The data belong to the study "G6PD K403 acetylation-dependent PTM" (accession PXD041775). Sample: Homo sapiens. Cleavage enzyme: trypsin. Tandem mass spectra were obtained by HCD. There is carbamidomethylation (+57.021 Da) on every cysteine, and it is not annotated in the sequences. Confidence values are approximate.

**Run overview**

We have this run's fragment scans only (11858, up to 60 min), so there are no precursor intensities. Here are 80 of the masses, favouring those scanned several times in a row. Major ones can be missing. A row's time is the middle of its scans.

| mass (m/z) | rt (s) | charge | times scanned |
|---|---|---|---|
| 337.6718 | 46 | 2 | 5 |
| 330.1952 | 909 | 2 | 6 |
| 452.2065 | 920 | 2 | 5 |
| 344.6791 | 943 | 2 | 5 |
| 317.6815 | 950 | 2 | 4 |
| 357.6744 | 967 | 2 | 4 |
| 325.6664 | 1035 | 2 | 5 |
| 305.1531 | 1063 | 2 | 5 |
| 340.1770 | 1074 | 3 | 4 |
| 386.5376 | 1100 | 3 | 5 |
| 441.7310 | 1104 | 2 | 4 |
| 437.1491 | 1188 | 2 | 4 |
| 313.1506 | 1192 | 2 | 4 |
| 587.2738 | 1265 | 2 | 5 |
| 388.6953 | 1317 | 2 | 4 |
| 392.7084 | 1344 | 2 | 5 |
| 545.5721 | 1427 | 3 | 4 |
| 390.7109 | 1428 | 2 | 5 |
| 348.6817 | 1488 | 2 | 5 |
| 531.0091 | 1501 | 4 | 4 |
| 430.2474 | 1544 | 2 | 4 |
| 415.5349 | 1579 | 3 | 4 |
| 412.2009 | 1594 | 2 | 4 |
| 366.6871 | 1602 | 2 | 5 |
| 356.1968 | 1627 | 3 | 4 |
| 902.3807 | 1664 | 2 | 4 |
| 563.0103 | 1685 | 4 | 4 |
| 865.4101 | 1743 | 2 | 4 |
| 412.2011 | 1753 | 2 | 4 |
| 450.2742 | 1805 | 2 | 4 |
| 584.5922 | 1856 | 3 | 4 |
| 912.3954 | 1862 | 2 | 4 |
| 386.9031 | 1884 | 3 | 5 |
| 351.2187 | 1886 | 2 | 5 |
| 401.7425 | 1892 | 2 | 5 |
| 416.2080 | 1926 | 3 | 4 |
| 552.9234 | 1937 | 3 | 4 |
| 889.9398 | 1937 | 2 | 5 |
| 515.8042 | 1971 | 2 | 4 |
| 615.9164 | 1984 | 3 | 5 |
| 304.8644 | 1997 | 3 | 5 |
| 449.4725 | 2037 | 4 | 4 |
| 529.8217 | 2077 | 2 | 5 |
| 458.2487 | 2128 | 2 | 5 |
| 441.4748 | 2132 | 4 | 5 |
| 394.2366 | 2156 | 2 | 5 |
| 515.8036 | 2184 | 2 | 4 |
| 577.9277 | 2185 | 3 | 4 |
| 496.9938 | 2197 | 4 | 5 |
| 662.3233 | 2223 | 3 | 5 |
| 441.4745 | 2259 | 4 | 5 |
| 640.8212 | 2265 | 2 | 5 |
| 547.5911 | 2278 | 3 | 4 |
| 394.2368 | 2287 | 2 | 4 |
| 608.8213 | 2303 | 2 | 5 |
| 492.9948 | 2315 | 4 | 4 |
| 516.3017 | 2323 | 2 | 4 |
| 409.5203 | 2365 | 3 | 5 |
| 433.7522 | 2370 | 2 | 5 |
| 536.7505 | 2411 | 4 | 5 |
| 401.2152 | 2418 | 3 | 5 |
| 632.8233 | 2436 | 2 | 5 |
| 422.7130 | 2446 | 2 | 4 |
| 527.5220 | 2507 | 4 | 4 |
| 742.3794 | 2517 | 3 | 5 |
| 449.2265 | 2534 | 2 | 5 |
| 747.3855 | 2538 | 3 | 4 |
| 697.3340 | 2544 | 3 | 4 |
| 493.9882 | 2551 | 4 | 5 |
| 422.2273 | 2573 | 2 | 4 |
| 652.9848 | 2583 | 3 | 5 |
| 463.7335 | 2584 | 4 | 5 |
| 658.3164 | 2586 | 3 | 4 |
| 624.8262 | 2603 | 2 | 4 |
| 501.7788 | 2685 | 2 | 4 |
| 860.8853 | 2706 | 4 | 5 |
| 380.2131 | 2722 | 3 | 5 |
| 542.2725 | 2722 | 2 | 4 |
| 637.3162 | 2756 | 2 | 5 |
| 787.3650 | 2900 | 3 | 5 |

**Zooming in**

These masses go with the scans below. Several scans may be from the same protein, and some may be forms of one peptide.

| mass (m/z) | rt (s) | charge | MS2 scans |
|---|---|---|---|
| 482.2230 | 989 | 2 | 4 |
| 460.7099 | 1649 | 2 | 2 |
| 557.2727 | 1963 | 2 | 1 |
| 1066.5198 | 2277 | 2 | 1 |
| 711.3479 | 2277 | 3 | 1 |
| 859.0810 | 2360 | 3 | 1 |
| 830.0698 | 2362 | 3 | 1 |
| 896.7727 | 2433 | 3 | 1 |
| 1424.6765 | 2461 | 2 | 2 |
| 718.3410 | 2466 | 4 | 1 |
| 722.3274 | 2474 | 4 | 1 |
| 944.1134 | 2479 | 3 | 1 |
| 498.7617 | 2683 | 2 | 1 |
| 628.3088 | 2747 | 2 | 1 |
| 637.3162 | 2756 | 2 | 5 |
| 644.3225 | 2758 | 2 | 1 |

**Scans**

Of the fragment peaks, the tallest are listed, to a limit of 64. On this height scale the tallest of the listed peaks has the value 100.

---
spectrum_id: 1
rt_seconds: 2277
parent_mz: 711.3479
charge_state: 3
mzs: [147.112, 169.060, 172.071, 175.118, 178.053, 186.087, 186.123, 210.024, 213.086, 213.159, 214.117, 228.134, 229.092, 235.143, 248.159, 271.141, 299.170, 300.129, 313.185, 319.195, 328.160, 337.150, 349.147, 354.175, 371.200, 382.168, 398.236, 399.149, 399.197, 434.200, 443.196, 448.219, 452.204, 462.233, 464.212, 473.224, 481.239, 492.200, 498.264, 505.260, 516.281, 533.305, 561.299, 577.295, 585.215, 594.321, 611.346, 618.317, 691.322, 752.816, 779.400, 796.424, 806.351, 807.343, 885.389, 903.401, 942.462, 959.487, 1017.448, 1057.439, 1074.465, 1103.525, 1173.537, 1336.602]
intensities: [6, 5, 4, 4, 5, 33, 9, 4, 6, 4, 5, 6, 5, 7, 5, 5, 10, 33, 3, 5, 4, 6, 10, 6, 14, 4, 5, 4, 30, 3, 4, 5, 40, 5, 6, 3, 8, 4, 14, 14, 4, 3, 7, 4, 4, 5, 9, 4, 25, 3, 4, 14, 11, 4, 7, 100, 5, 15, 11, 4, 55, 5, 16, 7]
Putative IDs:
1. ANNVVLGQYVGNPDGEGEATK [confident, 99%]
Source protein: Glucose-6-phosphate 1-dehydrogenase (G6PD, P11413)
Ions assigned:
ion	m/z
y1+	147.112
y2+	248.159
y3+	319.195
y5+	505.260
y7+	691.322
y8+	806.351
y9+	903.401
y9++	452.204
y10+	1017.448
y11+	1074.465
y12+	1173.537
y13+	1336.602
b2+	186.087
b3+	300.129
b4+	399.197
b5+	498.264
b6+	611.346
b8+	796.424
b9+	959.487
y9-H2O+	885.389
y9-H2O++	443.196
y11-NH3+	1057.439
b2-NH3+	169.060
b4-NH3+	382.168
b5-NH3+	481.239
b6-NH3+	594.321
b8-NH3+	779.400
b9-NH3+	942.462
a4+	371.200
int GN	172.071
int NV-CO	186.123
int PD	213.086
int VL	213.159
int NV	214.117
int NN	229.092
int VGN	271.141
int LGQ	299.170
int NVV	313.185
int NNV	328.160
int GQY	349.147
int VLGQ	398.236
int PDGE	399.149
int YVGN	434.200
int GQYV	448.219
int LGQY	462.233
int PDGEGE	585.215

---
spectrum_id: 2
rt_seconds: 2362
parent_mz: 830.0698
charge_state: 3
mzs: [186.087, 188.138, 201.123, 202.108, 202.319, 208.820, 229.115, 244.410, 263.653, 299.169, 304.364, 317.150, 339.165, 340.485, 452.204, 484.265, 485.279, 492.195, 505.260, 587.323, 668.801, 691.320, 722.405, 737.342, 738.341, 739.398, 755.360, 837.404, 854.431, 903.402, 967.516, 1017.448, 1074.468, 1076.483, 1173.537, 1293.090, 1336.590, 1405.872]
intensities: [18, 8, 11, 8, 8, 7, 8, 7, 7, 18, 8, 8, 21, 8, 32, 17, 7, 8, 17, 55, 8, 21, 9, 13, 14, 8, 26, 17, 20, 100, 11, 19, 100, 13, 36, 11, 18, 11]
Relative to scan 1, the neutral mass is about 356.17 Da heavier. The peaks in common include that scan's y5+, y7+, y9+, y9++, y10+, y11+, y12+ and y13+. Moved by the same mass: that scan's b4+ to 755.360 (b7+ here), b5+ to 854.431 (b8+ here), b6+ to 967.516 (b9+ here).
Putative IDs:
1. EVQANNVVLGQYVGNPDGEGEATK [probable, 90%]
Source protein: Glucose-6-phosphate 1-dehydrogenase (G6PD, P11413)
Ions assigned:
ion	m/z
y5+	505.260
y7+	691.320
y9+	903.402
y9++	452.204
y10+	1017.448
y11+	1074.468
y12+	1173.537
y13+	1336.590
y13++	668.801
b2+	229.115
b7+	755.360
b8+	854.431
b9+	967.516
b3-H2O+	339.165
b7-H2O+	737.342
b7-NH3+	738.341
b8-NH3+	837.404
a2+	201.123
int AN	186.087
int VQA	299.169

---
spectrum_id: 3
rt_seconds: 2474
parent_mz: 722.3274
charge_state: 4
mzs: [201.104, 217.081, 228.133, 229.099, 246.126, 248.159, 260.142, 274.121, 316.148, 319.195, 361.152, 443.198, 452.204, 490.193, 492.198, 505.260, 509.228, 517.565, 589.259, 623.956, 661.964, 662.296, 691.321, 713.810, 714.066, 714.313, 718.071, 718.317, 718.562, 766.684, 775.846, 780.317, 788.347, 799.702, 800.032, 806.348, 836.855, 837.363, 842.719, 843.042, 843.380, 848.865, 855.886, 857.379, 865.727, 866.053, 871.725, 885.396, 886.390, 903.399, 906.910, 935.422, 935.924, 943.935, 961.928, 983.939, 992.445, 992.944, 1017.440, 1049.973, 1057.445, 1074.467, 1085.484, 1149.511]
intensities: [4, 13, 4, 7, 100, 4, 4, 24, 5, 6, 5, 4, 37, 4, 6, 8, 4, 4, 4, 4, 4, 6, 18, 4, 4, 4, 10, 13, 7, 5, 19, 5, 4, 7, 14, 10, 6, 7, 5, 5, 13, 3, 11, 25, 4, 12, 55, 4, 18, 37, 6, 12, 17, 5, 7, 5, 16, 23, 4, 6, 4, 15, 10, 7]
Putative IDs: none found

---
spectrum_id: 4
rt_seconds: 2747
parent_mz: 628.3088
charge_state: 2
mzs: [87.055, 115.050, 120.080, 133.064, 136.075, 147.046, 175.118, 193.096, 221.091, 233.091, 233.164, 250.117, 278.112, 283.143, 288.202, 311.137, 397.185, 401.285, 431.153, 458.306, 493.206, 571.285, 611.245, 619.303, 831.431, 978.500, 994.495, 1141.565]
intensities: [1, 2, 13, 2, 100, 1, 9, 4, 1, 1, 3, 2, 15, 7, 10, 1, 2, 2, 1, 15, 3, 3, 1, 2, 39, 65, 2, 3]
Putative IDs:
1. GGYFD[-18.0106]EFGIIR [possible, 60%]
2. GGYFDE[-18.0106]FGIIR [unlikely, 25%]
Source protein: Glucose-6-phosphate 1-dehydrogenase (G6PD, P11413)
Ions assigned, taking the likeliest candidate:
ion	m/z
y1+	175.118
y2+	288.202
y3+	401.285
y4+	458.306
y7+	831.431
y8+	978.500
y9+	1141.565
y9++	571.285
b2+	115.050
b3+	278.112
a2+	87.055
a3+	250.117
precursor-H2O++	619.303
int GY-CO	193.096
int GY	221.091
int YF-CO	283.143
int YF	311.137
int D[-18.0106]EFG	431.153
immonium F	120.080
immonium Y	136.075

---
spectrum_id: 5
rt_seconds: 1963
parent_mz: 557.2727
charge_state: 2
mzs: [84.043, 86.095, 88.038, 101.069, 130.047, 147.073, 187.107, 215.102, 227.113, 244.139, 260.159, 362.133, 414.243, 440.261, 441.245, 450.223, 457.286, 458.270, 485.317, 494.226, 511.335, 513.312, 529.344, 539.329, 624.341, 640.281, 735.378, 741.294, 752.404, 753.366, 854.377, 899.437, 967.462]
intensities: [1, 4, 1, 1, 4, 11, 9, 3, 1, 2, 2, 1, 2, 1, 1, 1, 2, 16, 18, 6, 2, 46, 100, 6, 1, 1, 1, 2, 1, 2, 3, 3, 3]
Putative IDs:
1. DVM[+15.9949]QNHLLQ [probable, 90%]
Source protein: Glucose-6-phosphate 1-dehydrogenase (G6PD, P11413)
Ions assigned:
ion	m/z
y2+	260.159
y5+	624.341
y6+	752.404
y7+	899.437
y7++	450.223
b2+	215.102
b3+	362.133
b6+	741.294
b7+	854.377
b8+	967.462
y6-NH3+	735.378
a1+	88.038
a2+	187.107
immonium Q-NH3	84.043
immonium L/I	86.095
immonium Q	101.069

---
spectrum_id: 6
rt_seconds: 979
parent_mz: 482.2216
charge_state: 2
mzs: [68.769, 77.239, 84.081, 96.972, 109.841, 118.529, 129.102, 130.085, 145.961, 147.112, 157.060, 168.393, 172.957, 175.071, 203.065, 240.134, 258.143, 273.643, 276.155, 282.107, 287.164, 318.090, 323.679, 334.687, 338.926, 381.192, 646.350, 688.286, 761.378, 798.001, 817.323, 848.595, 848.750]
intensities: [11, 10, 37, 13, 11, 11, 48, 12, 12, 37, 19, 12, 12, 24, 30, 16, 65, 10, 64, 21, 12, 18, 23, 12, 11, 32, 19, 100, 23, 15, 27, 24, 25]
Putative IDs:
1. SDDVRDEK [probable, 95%]
Source protein: Glucose-6-phosphate 1-dehydrogenase (G6PD, P11413)
Ions assigned:
ion	m/z
y1+	147.112
y2+	276.155
y5+	646.350
y5++	323.679
y6+	761.378
y6++	381.192
b2+	203.065
b3+	318.090
b6+	688.286
b7+	817.323
y1-H2O+	129.102
y1-NH3+	130.085
y2-H2O+	258.143
a2+	175.071
immonium K-NH3	84.081

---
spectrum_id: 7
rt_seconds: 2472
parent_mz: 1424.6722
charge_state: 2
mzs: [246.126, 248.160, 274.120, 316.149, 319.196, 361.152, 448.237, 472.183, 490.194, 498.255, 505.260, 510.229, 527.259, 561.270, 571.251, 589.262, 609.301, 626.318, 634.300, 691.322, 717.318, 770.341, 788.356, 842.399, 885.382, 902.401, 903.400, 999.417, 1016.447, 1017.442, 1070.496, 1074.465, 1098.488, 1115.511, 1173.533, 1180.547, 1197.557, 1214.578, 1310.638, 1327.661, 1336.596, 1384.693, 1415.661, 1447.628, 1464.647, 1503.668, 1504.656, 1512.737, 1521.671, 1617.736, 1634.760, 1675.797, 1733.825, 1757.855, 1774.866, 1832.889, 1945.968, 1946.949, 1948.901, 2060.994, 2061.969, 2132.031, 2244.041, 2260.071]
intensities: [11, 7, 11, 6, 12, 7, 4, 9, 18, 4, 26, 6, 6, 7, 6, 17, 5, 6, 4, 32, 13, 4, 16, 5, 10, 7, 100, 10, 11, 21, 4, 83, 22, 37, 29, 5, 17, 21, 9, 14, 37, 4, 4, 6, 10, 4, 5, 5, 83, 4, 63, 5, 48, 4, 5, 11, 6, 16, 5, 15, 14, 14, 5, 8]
Against scan 2, the neutral mass is about 360.14 Da heavier. Recurring here: scan 2's y5+, y7+, y9+, y10+, y11+, y12+ and y13+. Moved by the same mass: that scan's b2+ to 589.262 (b5+ here), b7+ to 1115.511 (b10+ here), b8+ to 1214.578 (b11+ here), b9+ to 1327.661 (b12+ here).
Putative IDs:
1. CISEVQANNVVLGQYVGNPDGEGEATK [confident, 99%]
Source protein: Glucose-6-phosphate 1-dehydrogenase (G6PD, P11413)
Ions assigned:
ion	m/z
y2+	248.160
y3+	319.196
y4+	448.237
y5+	505.260
y6+	634.300
y7+	691.322
y9+	903.400
y10+	1017.442
y11+	1074.465
y12+	1173.533
y13+	1336.596
y14+	1464.647
y15+	1521.671
y16+	1634.760
y17+	1733.825
y18+	1832.889
y19+	1946.949
y20+	2060.994
y21+	2132.031
y22+	2260.071
b2+	274.120
b3+	361.152
b4+	490.194
b5+	589.262
b6+	717.318
b7+	788.356
b8+	902.401
b9+	1016.447
b10+	1115.511
b11+	1214.578
b12+	1327.661
b13+	1384.693
b14+	1512.737
b15+	1675.797
b16+	1774.866
y14-NH3+	1447.628
y15-H2O+	1503.668
y15-NH3+	1504.656
y16-NH3+	1617.736
b4-H2O+	472.183
b5-H2O+	571.251
b7-H2O+	770.341
b8-NH3+	885.382
b9-NH3+	999.417
b10-NH3+	1098.488
b11-NH3+	1197.557
b12-NH3+	1310.638
b16-NH3+	1757.855
a2+	246.126
a5+	561.270
precursor-H2O++	1415.661
int SEV	316.149

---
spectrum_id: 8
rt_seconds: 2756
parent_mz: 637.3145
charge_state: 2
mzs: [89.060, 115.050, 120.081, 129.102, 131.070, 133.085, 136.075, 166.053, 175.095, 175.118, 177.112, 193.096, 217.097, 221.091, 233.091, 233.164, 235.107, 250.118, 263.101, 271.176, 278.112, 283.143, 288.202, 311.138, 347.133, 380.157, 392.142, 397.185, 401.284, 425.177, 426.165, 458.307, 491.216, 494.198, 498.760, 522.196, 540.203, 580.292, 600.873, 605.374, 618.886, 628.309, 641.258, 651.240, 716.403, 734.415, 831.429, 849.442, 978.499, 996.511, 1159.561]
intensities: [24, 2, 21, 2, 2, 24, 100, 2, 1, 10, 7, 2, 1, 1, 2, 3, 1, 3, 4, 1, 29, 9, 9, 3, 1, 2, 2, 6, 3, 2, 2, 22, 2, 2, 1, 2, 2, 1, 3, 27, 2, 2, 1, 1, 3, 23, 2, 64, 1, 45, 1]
Putative IDs:
1. GGYFDEFGIIR [confident, 99%]
Source protein: Glucose-6-phosphate 1-dehydrogenase (G6PD, P11413)
Ions assigned:
ion	m/z
y1+	175.118
y2+	288.202
y3+	401.284
y4+	458.307
y5+	605.374
y6+	734.415
y7+	849.442
y8+	996.511
y8++	498.760
y9++	580.292
b2+	115.050
b3+	278.112
b4+	425.177
b5+	540.203
y2-NH3+	271.176
y6-H2O+	716.403
y7-H2O+	831.429
y8-H2O+	978.499
b5-H2O+	522.196
b6-H2O+	651.240
a3+	250.118
a4+	397.185
precursor-H2O++	628.309
int GY-CO	193.096
int GY	221.091
int FD-CO	235.107
int FD	263.101
int YF-CO	283.143
int YF	311.138
int FDE	392.142
int YFD	426.165
immonium F	120.081
immonium Y	136.075

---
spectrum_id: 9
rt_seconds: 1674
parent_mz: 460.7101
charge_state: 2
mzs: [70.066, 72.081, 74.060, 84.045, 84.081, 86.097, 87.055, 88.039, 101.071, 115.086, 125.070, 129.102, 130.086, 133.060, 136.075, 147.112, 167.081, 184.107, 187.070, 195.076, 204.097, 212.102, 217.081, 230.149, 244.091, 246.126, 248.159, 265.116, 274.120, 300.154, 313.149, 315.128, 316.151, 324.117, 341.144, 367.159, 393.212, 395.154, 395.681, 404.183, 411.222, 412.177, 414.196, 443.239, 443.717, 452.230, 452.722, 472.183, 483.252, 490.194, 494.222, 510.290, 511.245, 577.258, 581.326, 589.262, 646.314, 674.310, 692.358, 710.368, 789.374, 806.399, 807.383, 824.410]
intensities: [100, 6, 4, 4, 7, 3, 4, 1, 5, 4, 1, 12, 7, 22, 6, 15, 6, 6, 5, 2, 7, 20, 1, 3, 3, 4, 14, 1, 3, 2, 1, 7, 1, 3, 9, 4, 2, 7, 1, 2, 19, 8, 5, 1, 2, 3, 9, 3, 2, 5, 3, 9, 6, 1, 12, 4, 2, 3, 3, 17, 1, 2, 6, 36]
Against scan 7, the neutral mass is about 1927.92 Da lighter. Recurring here: that scan's b2+, b4+ and b5+.
Putative IDs:
1. CISEVQAN [confident, 99%]
Source protein: Glucose-6-phosphate 1-dehydrogenase (G6PD, P11413)
Ions assigned:
ion	m/z
y1+	133.060
y2+	204.097
b2+	274.120
b4+	490.194
b5+	589.262
y2-NH3+	187.070
y3-NH3+	315.128
y4-NH3+	414.196
b4-H2O+	472.183
a2+	246.126
immonium V	72.081
immonium E-H2O	84.045
immonium L/I	86.097
immonium N	87.055
immonium Q	101.071

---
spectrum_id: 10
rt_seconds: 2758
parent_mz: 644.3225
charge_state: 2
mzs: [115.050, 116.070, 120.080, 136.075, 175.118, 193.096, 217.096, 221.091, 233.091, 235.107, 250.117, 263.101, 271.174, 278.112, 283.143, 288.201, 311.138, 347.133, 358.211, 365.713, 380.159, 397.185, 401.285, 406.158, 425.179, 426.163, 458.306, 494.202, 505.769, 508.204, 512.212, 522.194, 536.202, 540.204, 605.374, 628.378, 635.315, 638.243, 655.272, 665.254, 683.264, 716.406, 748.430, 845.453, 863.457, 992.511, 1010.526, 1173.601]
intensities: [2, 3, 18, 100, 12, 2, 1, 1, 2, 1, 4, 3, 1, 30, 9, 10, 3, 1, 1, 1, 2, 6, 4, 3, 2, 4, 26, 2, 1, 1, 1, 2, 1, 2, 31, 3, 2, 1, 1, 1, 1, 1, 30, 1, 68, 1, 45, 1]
Compared with scan 8, this peptide measures about 14.02 Da heavier. The peaks in common include that scan's b3+, b4+, b5+, y1+, y2+, y3+, y4+ and y5+. Shifted by that mass, divided by the ion's charge: that scan's y6+ to 748.430, y7+ to 863.457, y8+ to 1010.526, y8++ to 505.769.
Putative IDs:
1. GGYFDE[+14.0157]FGIIR [probable, 90%]
Source protein: Glucose-6-phosphate 1-dehydrogenase (G6PD, P11413)
Ions assigned:
ion	m/z
y1+	175.118
y2+	288.201
y3+	401.285
y4+	458.306
y5+	605.374
y6+	748.430
y7+	863.457
y8+	1010.526
y8++	505.769
b2+	115.050
b3+	278.112
b4+	425.179
b5+	540.204
b6+	683.264
y2-NH3+	271.174
y6-H2O++	365.713
y7-H2O+	845.453
y8-H2O+	992.511
b5-H2O+	522.194
b6-H2O+	665.254
a3+	250.117
a4+	397.185
a5+	512.212
a6+	655.272
precursor-H2O++	635.315
int GY-CO	193.096
int GY	221.091
int FD-CO	235.107
int FD	263.101
int YF-CO	283.143
int YF	311.138
int FDE[+14.0157]	406.158
int YFD	426.163
immonium F	120.080
immonium Y	136.075

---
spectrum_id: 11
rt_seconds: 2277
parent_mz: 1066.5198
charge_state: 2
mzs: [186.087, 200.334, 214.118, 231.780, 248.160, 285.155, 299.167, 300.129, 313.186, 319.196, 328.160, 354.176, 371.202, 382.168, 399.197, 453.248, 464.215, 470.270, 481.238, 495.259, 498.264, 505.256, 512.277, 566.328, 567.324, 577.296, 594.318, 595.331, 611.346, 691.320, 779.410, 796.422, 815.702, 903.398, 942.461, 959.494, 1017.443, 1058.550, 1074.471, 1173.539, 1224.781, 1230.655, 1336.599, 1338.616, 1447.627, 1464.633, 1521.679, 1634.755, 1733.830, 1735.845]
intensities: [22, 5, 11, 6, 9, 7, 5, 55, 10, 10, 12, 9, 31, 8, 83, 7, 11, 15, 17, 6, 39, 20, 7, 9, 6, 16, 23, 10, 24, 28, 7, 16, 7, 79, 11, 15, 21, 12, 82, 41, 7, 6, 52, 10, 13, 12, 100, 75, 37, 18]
Same neutral mass as scan 1, in a different charge state and at about the same time. The peaks in common include that scan's y3+, y5+, y7+, y9+, y10+, y11+, y12+ and y13+.
Putative IDs:
1. ANNVVLGQYVGNPDGEGEATK [confident, 99%]
Source protein: Glucose-6-phosphate 1-dehydrogenase (G6PD, P11413)
Ions assigned:
ion	m/z
y2+	248.160
y3+	319.196
y5+	505.256
y7+	691.320
y9+	903.398
y10+	1017.443
y11+	1074.471
y12+	1173.539
y13+	1336.599
y14+	1464.633
y15+	1521.679
y16+	1634.755
y17+	1733.830
b2+	186.087
b3+	300.129
b4+	399.197
b5+	498.264
b6+	611.346
b8+	796.422
b9+	959.494
b10+	1058.550
y14-NH3+	1447.627
b4-NH3+	382.168
b5-NH3+	481.238
b6-NH3+	594.318
b8-NH3+	779.410
b9-NH3+	942.461
a4+	371.202
a5+	470.270
int NV	214.118
int NVV	313.186
int NNV	328.160

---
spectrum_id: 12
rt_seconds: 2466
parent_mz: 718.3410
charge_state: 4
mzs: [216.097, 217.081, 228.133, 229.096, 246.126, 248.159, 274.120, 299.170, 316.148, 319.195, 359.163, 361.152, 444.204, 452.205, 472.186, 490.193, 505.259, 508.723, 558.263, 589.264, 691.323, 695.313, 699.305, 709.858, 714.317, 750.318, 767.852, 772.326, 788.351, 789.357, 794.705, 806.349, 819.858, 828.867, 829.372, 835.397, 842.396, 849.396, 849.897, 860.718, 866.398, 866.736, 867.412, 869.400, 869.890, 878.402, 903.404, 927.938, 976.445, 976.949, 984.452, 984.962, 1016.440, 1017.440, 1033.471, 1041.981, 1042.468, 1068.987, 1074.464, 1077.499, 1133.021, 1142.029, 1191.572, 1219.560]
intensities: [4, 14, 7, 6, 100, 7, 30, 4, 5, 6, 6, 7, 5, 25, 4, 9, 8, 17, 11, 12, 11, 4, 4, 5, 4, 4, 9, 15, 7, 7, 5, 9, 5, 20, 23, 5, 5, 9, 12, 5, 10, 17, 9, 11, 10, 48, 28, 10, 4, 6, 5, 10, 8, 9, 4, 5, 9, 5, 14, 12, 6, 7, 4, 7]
Putative IDs: none found

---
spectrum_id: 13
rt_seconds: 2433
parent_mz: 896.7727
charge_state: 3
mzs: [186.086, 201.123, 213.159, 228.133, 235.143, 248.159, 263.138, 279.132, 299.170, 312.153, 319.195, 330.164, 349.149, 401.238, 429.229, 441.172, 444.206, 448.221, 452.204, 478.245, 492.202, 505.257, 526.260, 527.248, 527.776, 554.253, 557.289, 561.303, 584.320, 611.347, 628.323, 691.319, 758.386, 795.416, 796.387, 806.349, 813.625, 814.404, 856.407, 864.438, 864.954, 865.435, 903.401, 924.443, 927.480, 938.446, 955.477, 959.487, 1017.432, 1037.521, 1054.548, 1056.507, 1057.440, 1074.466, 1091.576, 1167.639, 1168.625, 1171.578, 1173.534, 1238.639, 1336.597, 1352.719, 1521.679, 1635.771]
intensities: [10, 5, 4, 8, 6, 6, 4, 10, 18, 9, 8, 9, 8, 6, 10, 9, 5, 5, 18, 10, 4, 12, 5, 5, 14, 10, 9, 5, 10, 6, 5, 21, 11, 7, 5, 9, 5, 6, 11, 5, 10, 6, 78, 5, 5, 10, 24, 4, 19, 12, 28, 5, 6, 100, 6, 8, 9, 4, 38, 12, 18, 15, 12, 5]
Relative to scan 7, this peptide measures about 160.03 Da lighter. Recurring here: scan 7's y5+, y7+, y9+, y10+, y11+, y12+, y13+ and y15+. Moved by the same mass: scan 7's b3+ to 201.123 (b2+ here), b4+ to 330.164 (b3+ here), b5+ to 429.229 (b4+ here), b6+ to 557.289 (b5+ here), b7+ to 628.323 (b6+ here).
Putative IDs:
1. ISEVQANNVVLGQYVGNPDGEGEATK [confident, 99%]
Source protein: Glucose-6-phosphate 1-dehydrogenase (G6PD, P11413)
Ions assigned:
ion	m/z
y2+	248.159
y3+	319.195
y5+	505.257
y7+	691.319
y8+	806.349
y9+	903.401
y9++	452.204
y10+	1017.432
y11+	1074.466
y12+	1173.534
y13+	1336.597
y15+	1521.679
b2+	201.123
b3+	330.164
b4+	429.229
b5+	557.289
b6+	628.323
b8+	856.407
b9+	955.477
b10+	1054.548
b11+	1167.639
b13+	1352.719
y11-NH3+	1057.440
b3-H2O+	312.153
b9-NH3+	938.446
b10-NH3+	1037.521
a4+	401.238
a9+	927.480
int AN	186.086
int VL	213.159
int VQ	228.133
int YV-CO	235.143
int YV	263.138
int VQA	299.170
int GQY	349.149
int SEVQ	444.206

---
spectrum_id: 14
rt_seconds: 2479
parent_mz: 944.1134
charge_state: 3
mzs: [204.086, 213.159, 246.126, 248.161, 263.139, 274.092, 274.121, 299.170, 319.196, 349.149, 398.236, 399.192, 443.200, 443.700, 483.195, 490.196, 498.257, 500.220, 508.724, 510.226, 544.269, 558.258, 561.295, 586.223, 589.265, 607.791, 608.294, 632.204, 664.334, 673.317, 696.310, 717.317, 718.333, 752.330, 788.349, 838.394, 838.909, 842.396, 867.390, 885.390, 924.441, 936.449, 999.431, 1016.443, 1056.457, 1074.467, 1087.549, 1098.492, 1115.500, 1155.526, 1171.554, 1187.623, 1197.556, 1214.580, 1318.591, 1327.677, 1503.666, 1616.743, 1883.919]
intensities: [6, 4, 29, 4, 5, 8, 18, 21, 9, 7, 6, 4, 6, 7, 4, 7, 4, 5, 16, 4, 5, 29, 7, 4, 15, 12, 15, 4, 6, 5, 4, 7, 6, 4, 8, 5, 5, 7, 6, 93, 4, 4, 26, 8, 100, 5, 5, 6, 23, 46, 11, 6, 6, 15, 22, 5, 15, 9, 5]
Putative IDs:
1. CISEVQANNVVLGQYVGNPDGE[-18.0106]GEATK [possible, 40%]
2. CISEVQANNVVLGQYVGNPDGEGE[-18.0106]ATK [possible, 40%]
3. CISEVQANNVVLGQYVGNPD[-18.0106]GEGEATK [unlikely, 5%]
Source protein: Glucose-6-phosphate 1-dehydrogenase (G6PD, P11413)
Ions assigned, taking the likeliest candidate:
ion	m/z
y2+	248.161
y3+	319.196
y7+	673.317
y9+	885.390
y9++	443.200
y10+	999.431
y10++	500.220
y11+	1056.457
y12+	1155.526
y13+	1318.591
y15+	1503.666
y15++	752.330
y16+	1616.743
b2+	274.121
b4+	490.196
b5+	589.265
b6+	717.317
b7+	788.349
b9+	1016.443
b10+	1115.500
b11+	1214.580
b12+	1327.677
y9-H2O+	867.390
b10-NH3+	1098.492
b11-NH3+	1197.556
a2+	246.126
int VL	213.159
int YV	263.139
int VQA	299.170
int GQY	349.149
int VLGQ	398.236
y9++ M+1	443.700

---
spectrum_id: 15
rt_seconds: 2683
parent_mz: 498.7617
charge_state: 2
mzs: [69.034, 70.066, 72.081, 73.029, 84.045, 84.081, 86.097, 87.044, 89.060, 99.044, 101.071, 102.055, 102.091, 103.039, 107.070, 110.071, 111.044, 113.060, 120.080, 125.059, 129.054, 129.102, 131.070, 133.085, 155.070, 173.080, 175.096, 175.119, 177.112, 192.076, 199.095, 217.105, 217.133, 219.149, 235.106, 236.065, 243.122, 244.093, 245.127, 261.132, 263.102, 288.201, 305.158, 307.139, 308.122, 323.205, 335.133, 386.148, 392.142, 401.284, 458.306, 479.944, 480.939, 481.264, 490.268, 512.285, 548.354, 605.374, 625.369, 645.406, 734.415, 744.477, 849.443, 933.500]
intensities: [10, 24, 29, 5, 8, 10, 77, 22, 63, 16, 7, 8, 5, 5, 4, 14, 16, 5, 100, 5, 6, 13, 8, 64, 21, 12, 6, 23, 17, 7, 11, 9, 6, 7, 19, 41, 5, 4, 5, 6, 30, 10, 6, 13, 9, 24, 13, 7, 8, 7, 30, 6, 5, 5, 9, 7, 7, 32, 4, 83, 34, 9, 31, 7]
Relative to scan 8, the neutral mass is about 277.11 Da lighter. The peaks in common include scan 8's y1+, y2+, y3+, y4+, y5+, y6+ and y7+. Shifted by that mass: scan 8's b5+ to 263.102 (b2+ here).
Putative IDs:
1. FDEFGIIR [confident, 99%]
Source protein: Glucose-6-phosphate 1-dehydrogenase (G6PD, P11413)
Ions assigned:
ion	m/z
y1+	175.119
y2+	288.201
y3+	401.284
y4+	458.306
y5+	605.374
y6+	734.415
y7+	849.443
b2+	263.102
b3+	392.142
a2+	235.106
immonium E-H2O	84.045
immonium L/I	86.097
immonium E	102.055
immonium F	120.080

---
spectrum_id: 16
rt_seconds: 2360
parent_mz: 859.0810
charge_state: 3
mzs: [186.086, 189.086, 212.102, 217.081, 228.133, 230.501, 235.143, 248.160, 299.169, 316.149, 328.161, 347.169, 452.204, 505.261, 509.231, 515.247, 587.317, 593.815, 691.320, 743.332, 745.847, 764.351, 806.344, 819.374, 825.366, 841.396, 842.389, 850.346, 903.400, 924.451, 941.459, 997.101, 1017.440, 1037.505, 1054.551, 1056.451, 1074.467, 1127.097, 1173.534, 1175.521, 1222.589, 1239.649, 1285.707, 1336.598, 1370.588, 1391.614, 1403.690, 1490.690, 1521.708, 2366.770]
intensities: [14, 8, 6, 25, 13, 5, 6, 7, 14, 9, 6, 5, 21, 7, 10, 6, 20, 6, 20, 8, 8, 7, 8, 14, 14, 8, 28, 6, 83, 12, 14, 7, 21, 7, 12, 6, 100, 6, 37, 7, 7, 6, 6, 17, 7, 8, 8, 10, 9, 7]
Against scan 2, the neutral mass is about 87.03 Da heavier. Shared peaks include that scan's y5+, y7+, y9+, y9++, y10+, y11+, y12+ and y13+. Shifted by that mass: that scan's b2+ to 316.149 (b3+ here), b7+ to 842.389 (b8+ here), b8+ to 941.459 (b9+ here), b9+ to 1054.551 (b10+ here).
Putative IDs:
1. SEVQANNVVLGQYVGNPDGEGEATK [confident, 99%]
Source protein: Glucose-6-phosphate 1-dehydrogenase (G6PD, P11413)
Ions assigned:
ion	m/z
y2+	248.160
y5+	505.261
y7+	691.320
y8+	806.344
y9+	903.400
y9++	452.204
y10+	1017.440
y10++	509.231
y11+	1074.467
y12+	1173.534
y13+	1336.598
b2+	217.081
b3+	316.149
b5+	515.247
b7+	743.332
b8+	842.389
b9+	941.459
b10+	1054.551
b12+	1239.649
y11-H2O+	1056.451
b8-NH3+	825.366
b9-NH3+	924.451
b10-NH3+	1037.505
b12-NH3+	1222.589
a2+	189.086
int AN	186.086
int NP	212.102
int VQ	228.133
int VQA	299.169
int NNV	328.161

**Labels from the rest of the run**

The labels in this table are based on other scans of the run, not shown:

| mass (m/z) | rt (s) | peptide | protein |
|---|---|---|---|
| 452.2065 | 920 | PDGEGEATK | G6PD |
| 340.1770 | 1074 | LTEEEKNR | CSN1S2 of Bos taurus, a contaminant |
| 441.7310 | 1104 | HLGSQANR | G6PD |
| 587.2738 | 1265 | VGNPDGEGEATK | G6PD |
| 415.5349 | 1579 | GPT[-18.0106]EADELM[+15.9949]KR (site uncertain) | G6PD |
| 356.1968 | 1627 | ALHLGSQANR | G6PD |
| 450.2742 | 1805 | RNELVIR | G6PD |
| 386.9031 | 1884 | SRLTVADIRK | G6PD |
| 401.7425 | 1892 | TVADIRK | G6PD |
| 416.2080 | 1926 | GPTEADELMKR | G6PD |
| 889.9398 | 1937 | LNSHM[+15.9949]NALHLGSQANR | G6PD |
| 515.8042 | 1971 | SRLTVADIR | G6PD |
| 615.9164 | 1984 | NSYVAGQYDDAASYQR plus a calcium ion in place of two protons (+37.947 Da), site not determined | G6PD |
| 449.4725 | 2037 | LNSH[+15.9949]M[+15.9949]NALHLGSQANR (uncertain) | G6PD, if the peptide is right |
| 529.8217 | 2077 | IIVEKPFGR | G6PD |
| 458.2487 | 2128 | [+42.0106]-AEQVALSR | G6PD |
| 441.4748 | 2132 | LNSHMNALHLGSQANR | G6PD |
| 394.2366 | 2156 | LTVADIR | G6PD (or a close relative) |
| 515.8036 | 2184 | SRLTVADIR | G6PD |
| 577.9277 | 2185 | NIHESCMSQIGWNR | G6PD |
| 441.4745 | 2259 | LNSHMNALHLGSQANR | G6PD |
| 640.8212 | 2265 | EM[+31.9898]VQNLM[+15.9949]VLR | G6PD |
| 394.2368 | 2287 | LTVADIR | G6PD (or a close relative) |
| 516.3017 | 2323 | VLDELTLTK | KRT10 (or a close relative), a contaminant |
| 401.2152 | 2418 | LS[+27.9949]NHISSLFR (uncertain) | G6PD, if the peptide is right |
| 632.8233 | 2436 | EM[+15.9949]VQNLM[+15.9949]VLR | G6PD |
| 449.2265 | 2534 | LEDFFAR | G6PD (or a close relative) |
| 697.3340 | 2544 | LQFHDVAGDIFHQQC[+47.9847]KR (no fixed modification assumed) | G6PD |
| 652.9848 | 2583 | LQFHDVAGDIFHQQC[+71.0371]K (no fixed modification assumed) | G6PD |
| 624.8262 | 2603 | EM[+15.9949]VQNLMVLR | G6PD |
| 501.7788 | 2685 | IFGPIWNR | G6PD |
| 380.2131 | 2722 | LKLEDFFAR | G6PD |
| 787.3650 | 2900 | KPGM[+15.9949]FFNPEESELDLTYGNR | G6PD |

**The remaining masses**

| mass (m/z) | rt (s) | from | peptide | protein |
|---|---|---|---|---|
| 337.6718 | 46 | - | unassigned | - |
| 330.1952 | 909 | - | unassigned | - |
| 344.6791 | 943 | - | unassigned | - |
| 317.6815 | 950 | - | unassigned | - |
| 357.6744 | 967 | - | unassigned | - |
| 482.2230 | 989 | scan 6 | SDDVRDEK | G6PD |
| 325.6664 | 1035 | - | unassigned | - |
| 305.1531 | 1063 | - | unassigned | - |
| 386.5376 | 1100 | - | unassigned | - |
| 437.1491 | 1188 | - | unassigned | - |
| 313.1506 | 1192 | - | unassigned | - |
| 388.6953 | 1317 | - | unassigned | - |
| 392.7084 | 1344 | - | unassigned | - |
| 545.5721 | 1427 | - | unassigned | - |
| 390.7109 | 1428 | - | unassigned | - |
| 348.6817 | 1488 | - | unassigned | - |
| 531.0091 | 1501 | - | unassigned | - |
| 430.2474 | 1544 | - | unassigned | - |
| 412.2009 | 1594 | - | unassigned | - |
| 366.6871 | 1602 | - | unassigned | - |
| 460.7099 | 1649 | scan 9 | CISEVQAN | G6PD |
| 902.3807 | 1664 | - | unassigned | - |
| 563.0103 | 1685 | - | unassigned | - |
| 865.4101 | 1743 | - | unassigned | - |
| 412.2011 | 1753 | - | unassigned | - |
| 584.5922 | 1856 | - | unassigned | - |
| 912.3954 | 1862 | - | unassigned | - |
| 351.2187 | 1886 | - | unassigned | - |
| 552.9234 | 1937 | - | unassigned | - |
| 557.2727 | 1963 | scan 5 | DVM[+15.9949]QNHLLQ | G6PD |
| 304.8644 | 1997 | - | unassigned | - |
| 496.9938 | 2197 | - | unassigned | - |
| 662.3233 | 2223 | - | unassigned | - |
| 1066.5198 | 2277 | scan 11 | ANNVVLGQYVGNPDGEGEATK | G6PD |
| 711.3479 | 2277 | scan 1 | ANNVVLGQYVGNPDGEGEATK | G6PD |
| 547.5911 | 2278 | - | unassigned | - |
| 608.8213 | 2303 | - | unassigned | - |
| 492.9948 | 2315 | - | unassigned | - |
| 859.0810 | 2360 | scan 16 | SEVQANNVVLGQYVGNPDGEGEATK | G6PD |
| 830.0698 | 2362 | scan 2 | EVQANNVVLGQYVGNPDGEGEATK | G6PD |
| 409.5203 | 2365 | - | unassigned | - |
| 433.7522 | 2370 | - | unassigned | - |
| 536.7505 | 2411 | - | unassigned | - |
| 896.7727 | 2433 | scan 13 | ISEVQANNVVLGQYVGNPDGEGEATK | G6PD |
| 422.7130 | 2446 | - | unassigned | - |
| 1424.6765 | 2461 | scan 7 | CISEVQANNVVLGQYVGNPDGEGEATK | G6PD |
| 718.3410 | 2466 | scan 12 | unassigned | - |
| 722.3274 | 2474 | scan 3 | unassigned | - |
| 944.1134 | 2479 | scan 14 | CISEVQANNVVLGQYVGNPDGE[-18.0106]GEATK (site uncertain) | G6PD |
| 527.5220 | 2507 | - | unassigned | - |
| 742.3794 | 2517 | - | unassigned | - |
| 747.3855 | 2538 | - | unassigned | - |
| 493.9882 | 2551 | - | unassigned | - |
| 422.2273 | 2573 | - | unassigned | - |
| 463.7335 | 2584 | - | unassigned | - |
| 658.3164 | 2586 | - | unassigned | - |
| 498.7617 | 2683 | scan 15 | FDEFGIIR | G6PD |
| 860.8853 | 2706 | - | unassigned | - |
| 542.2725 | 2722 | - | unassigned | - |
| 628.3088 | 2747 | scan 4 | GGYFD[-18.0106]EFGIIR (site uncertain) | G6PD |
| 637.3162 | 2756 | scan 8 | GGYFDEFGIIR | G6PD |
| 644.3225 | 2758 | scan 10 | GGYFDE[+14.0157]FGIIR | G6PD |

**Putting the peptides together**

- Scans 1, 2, 4, 5, 6, 7, 8, 9, 10, 11, 13, 14, 15 and 16: 10 peptides of Glucose-6-phosphate 1-dehydrogenase (G6PD, P11413). These scans cover residues 247-266, 281-288 and 294-320 of its 515 residues.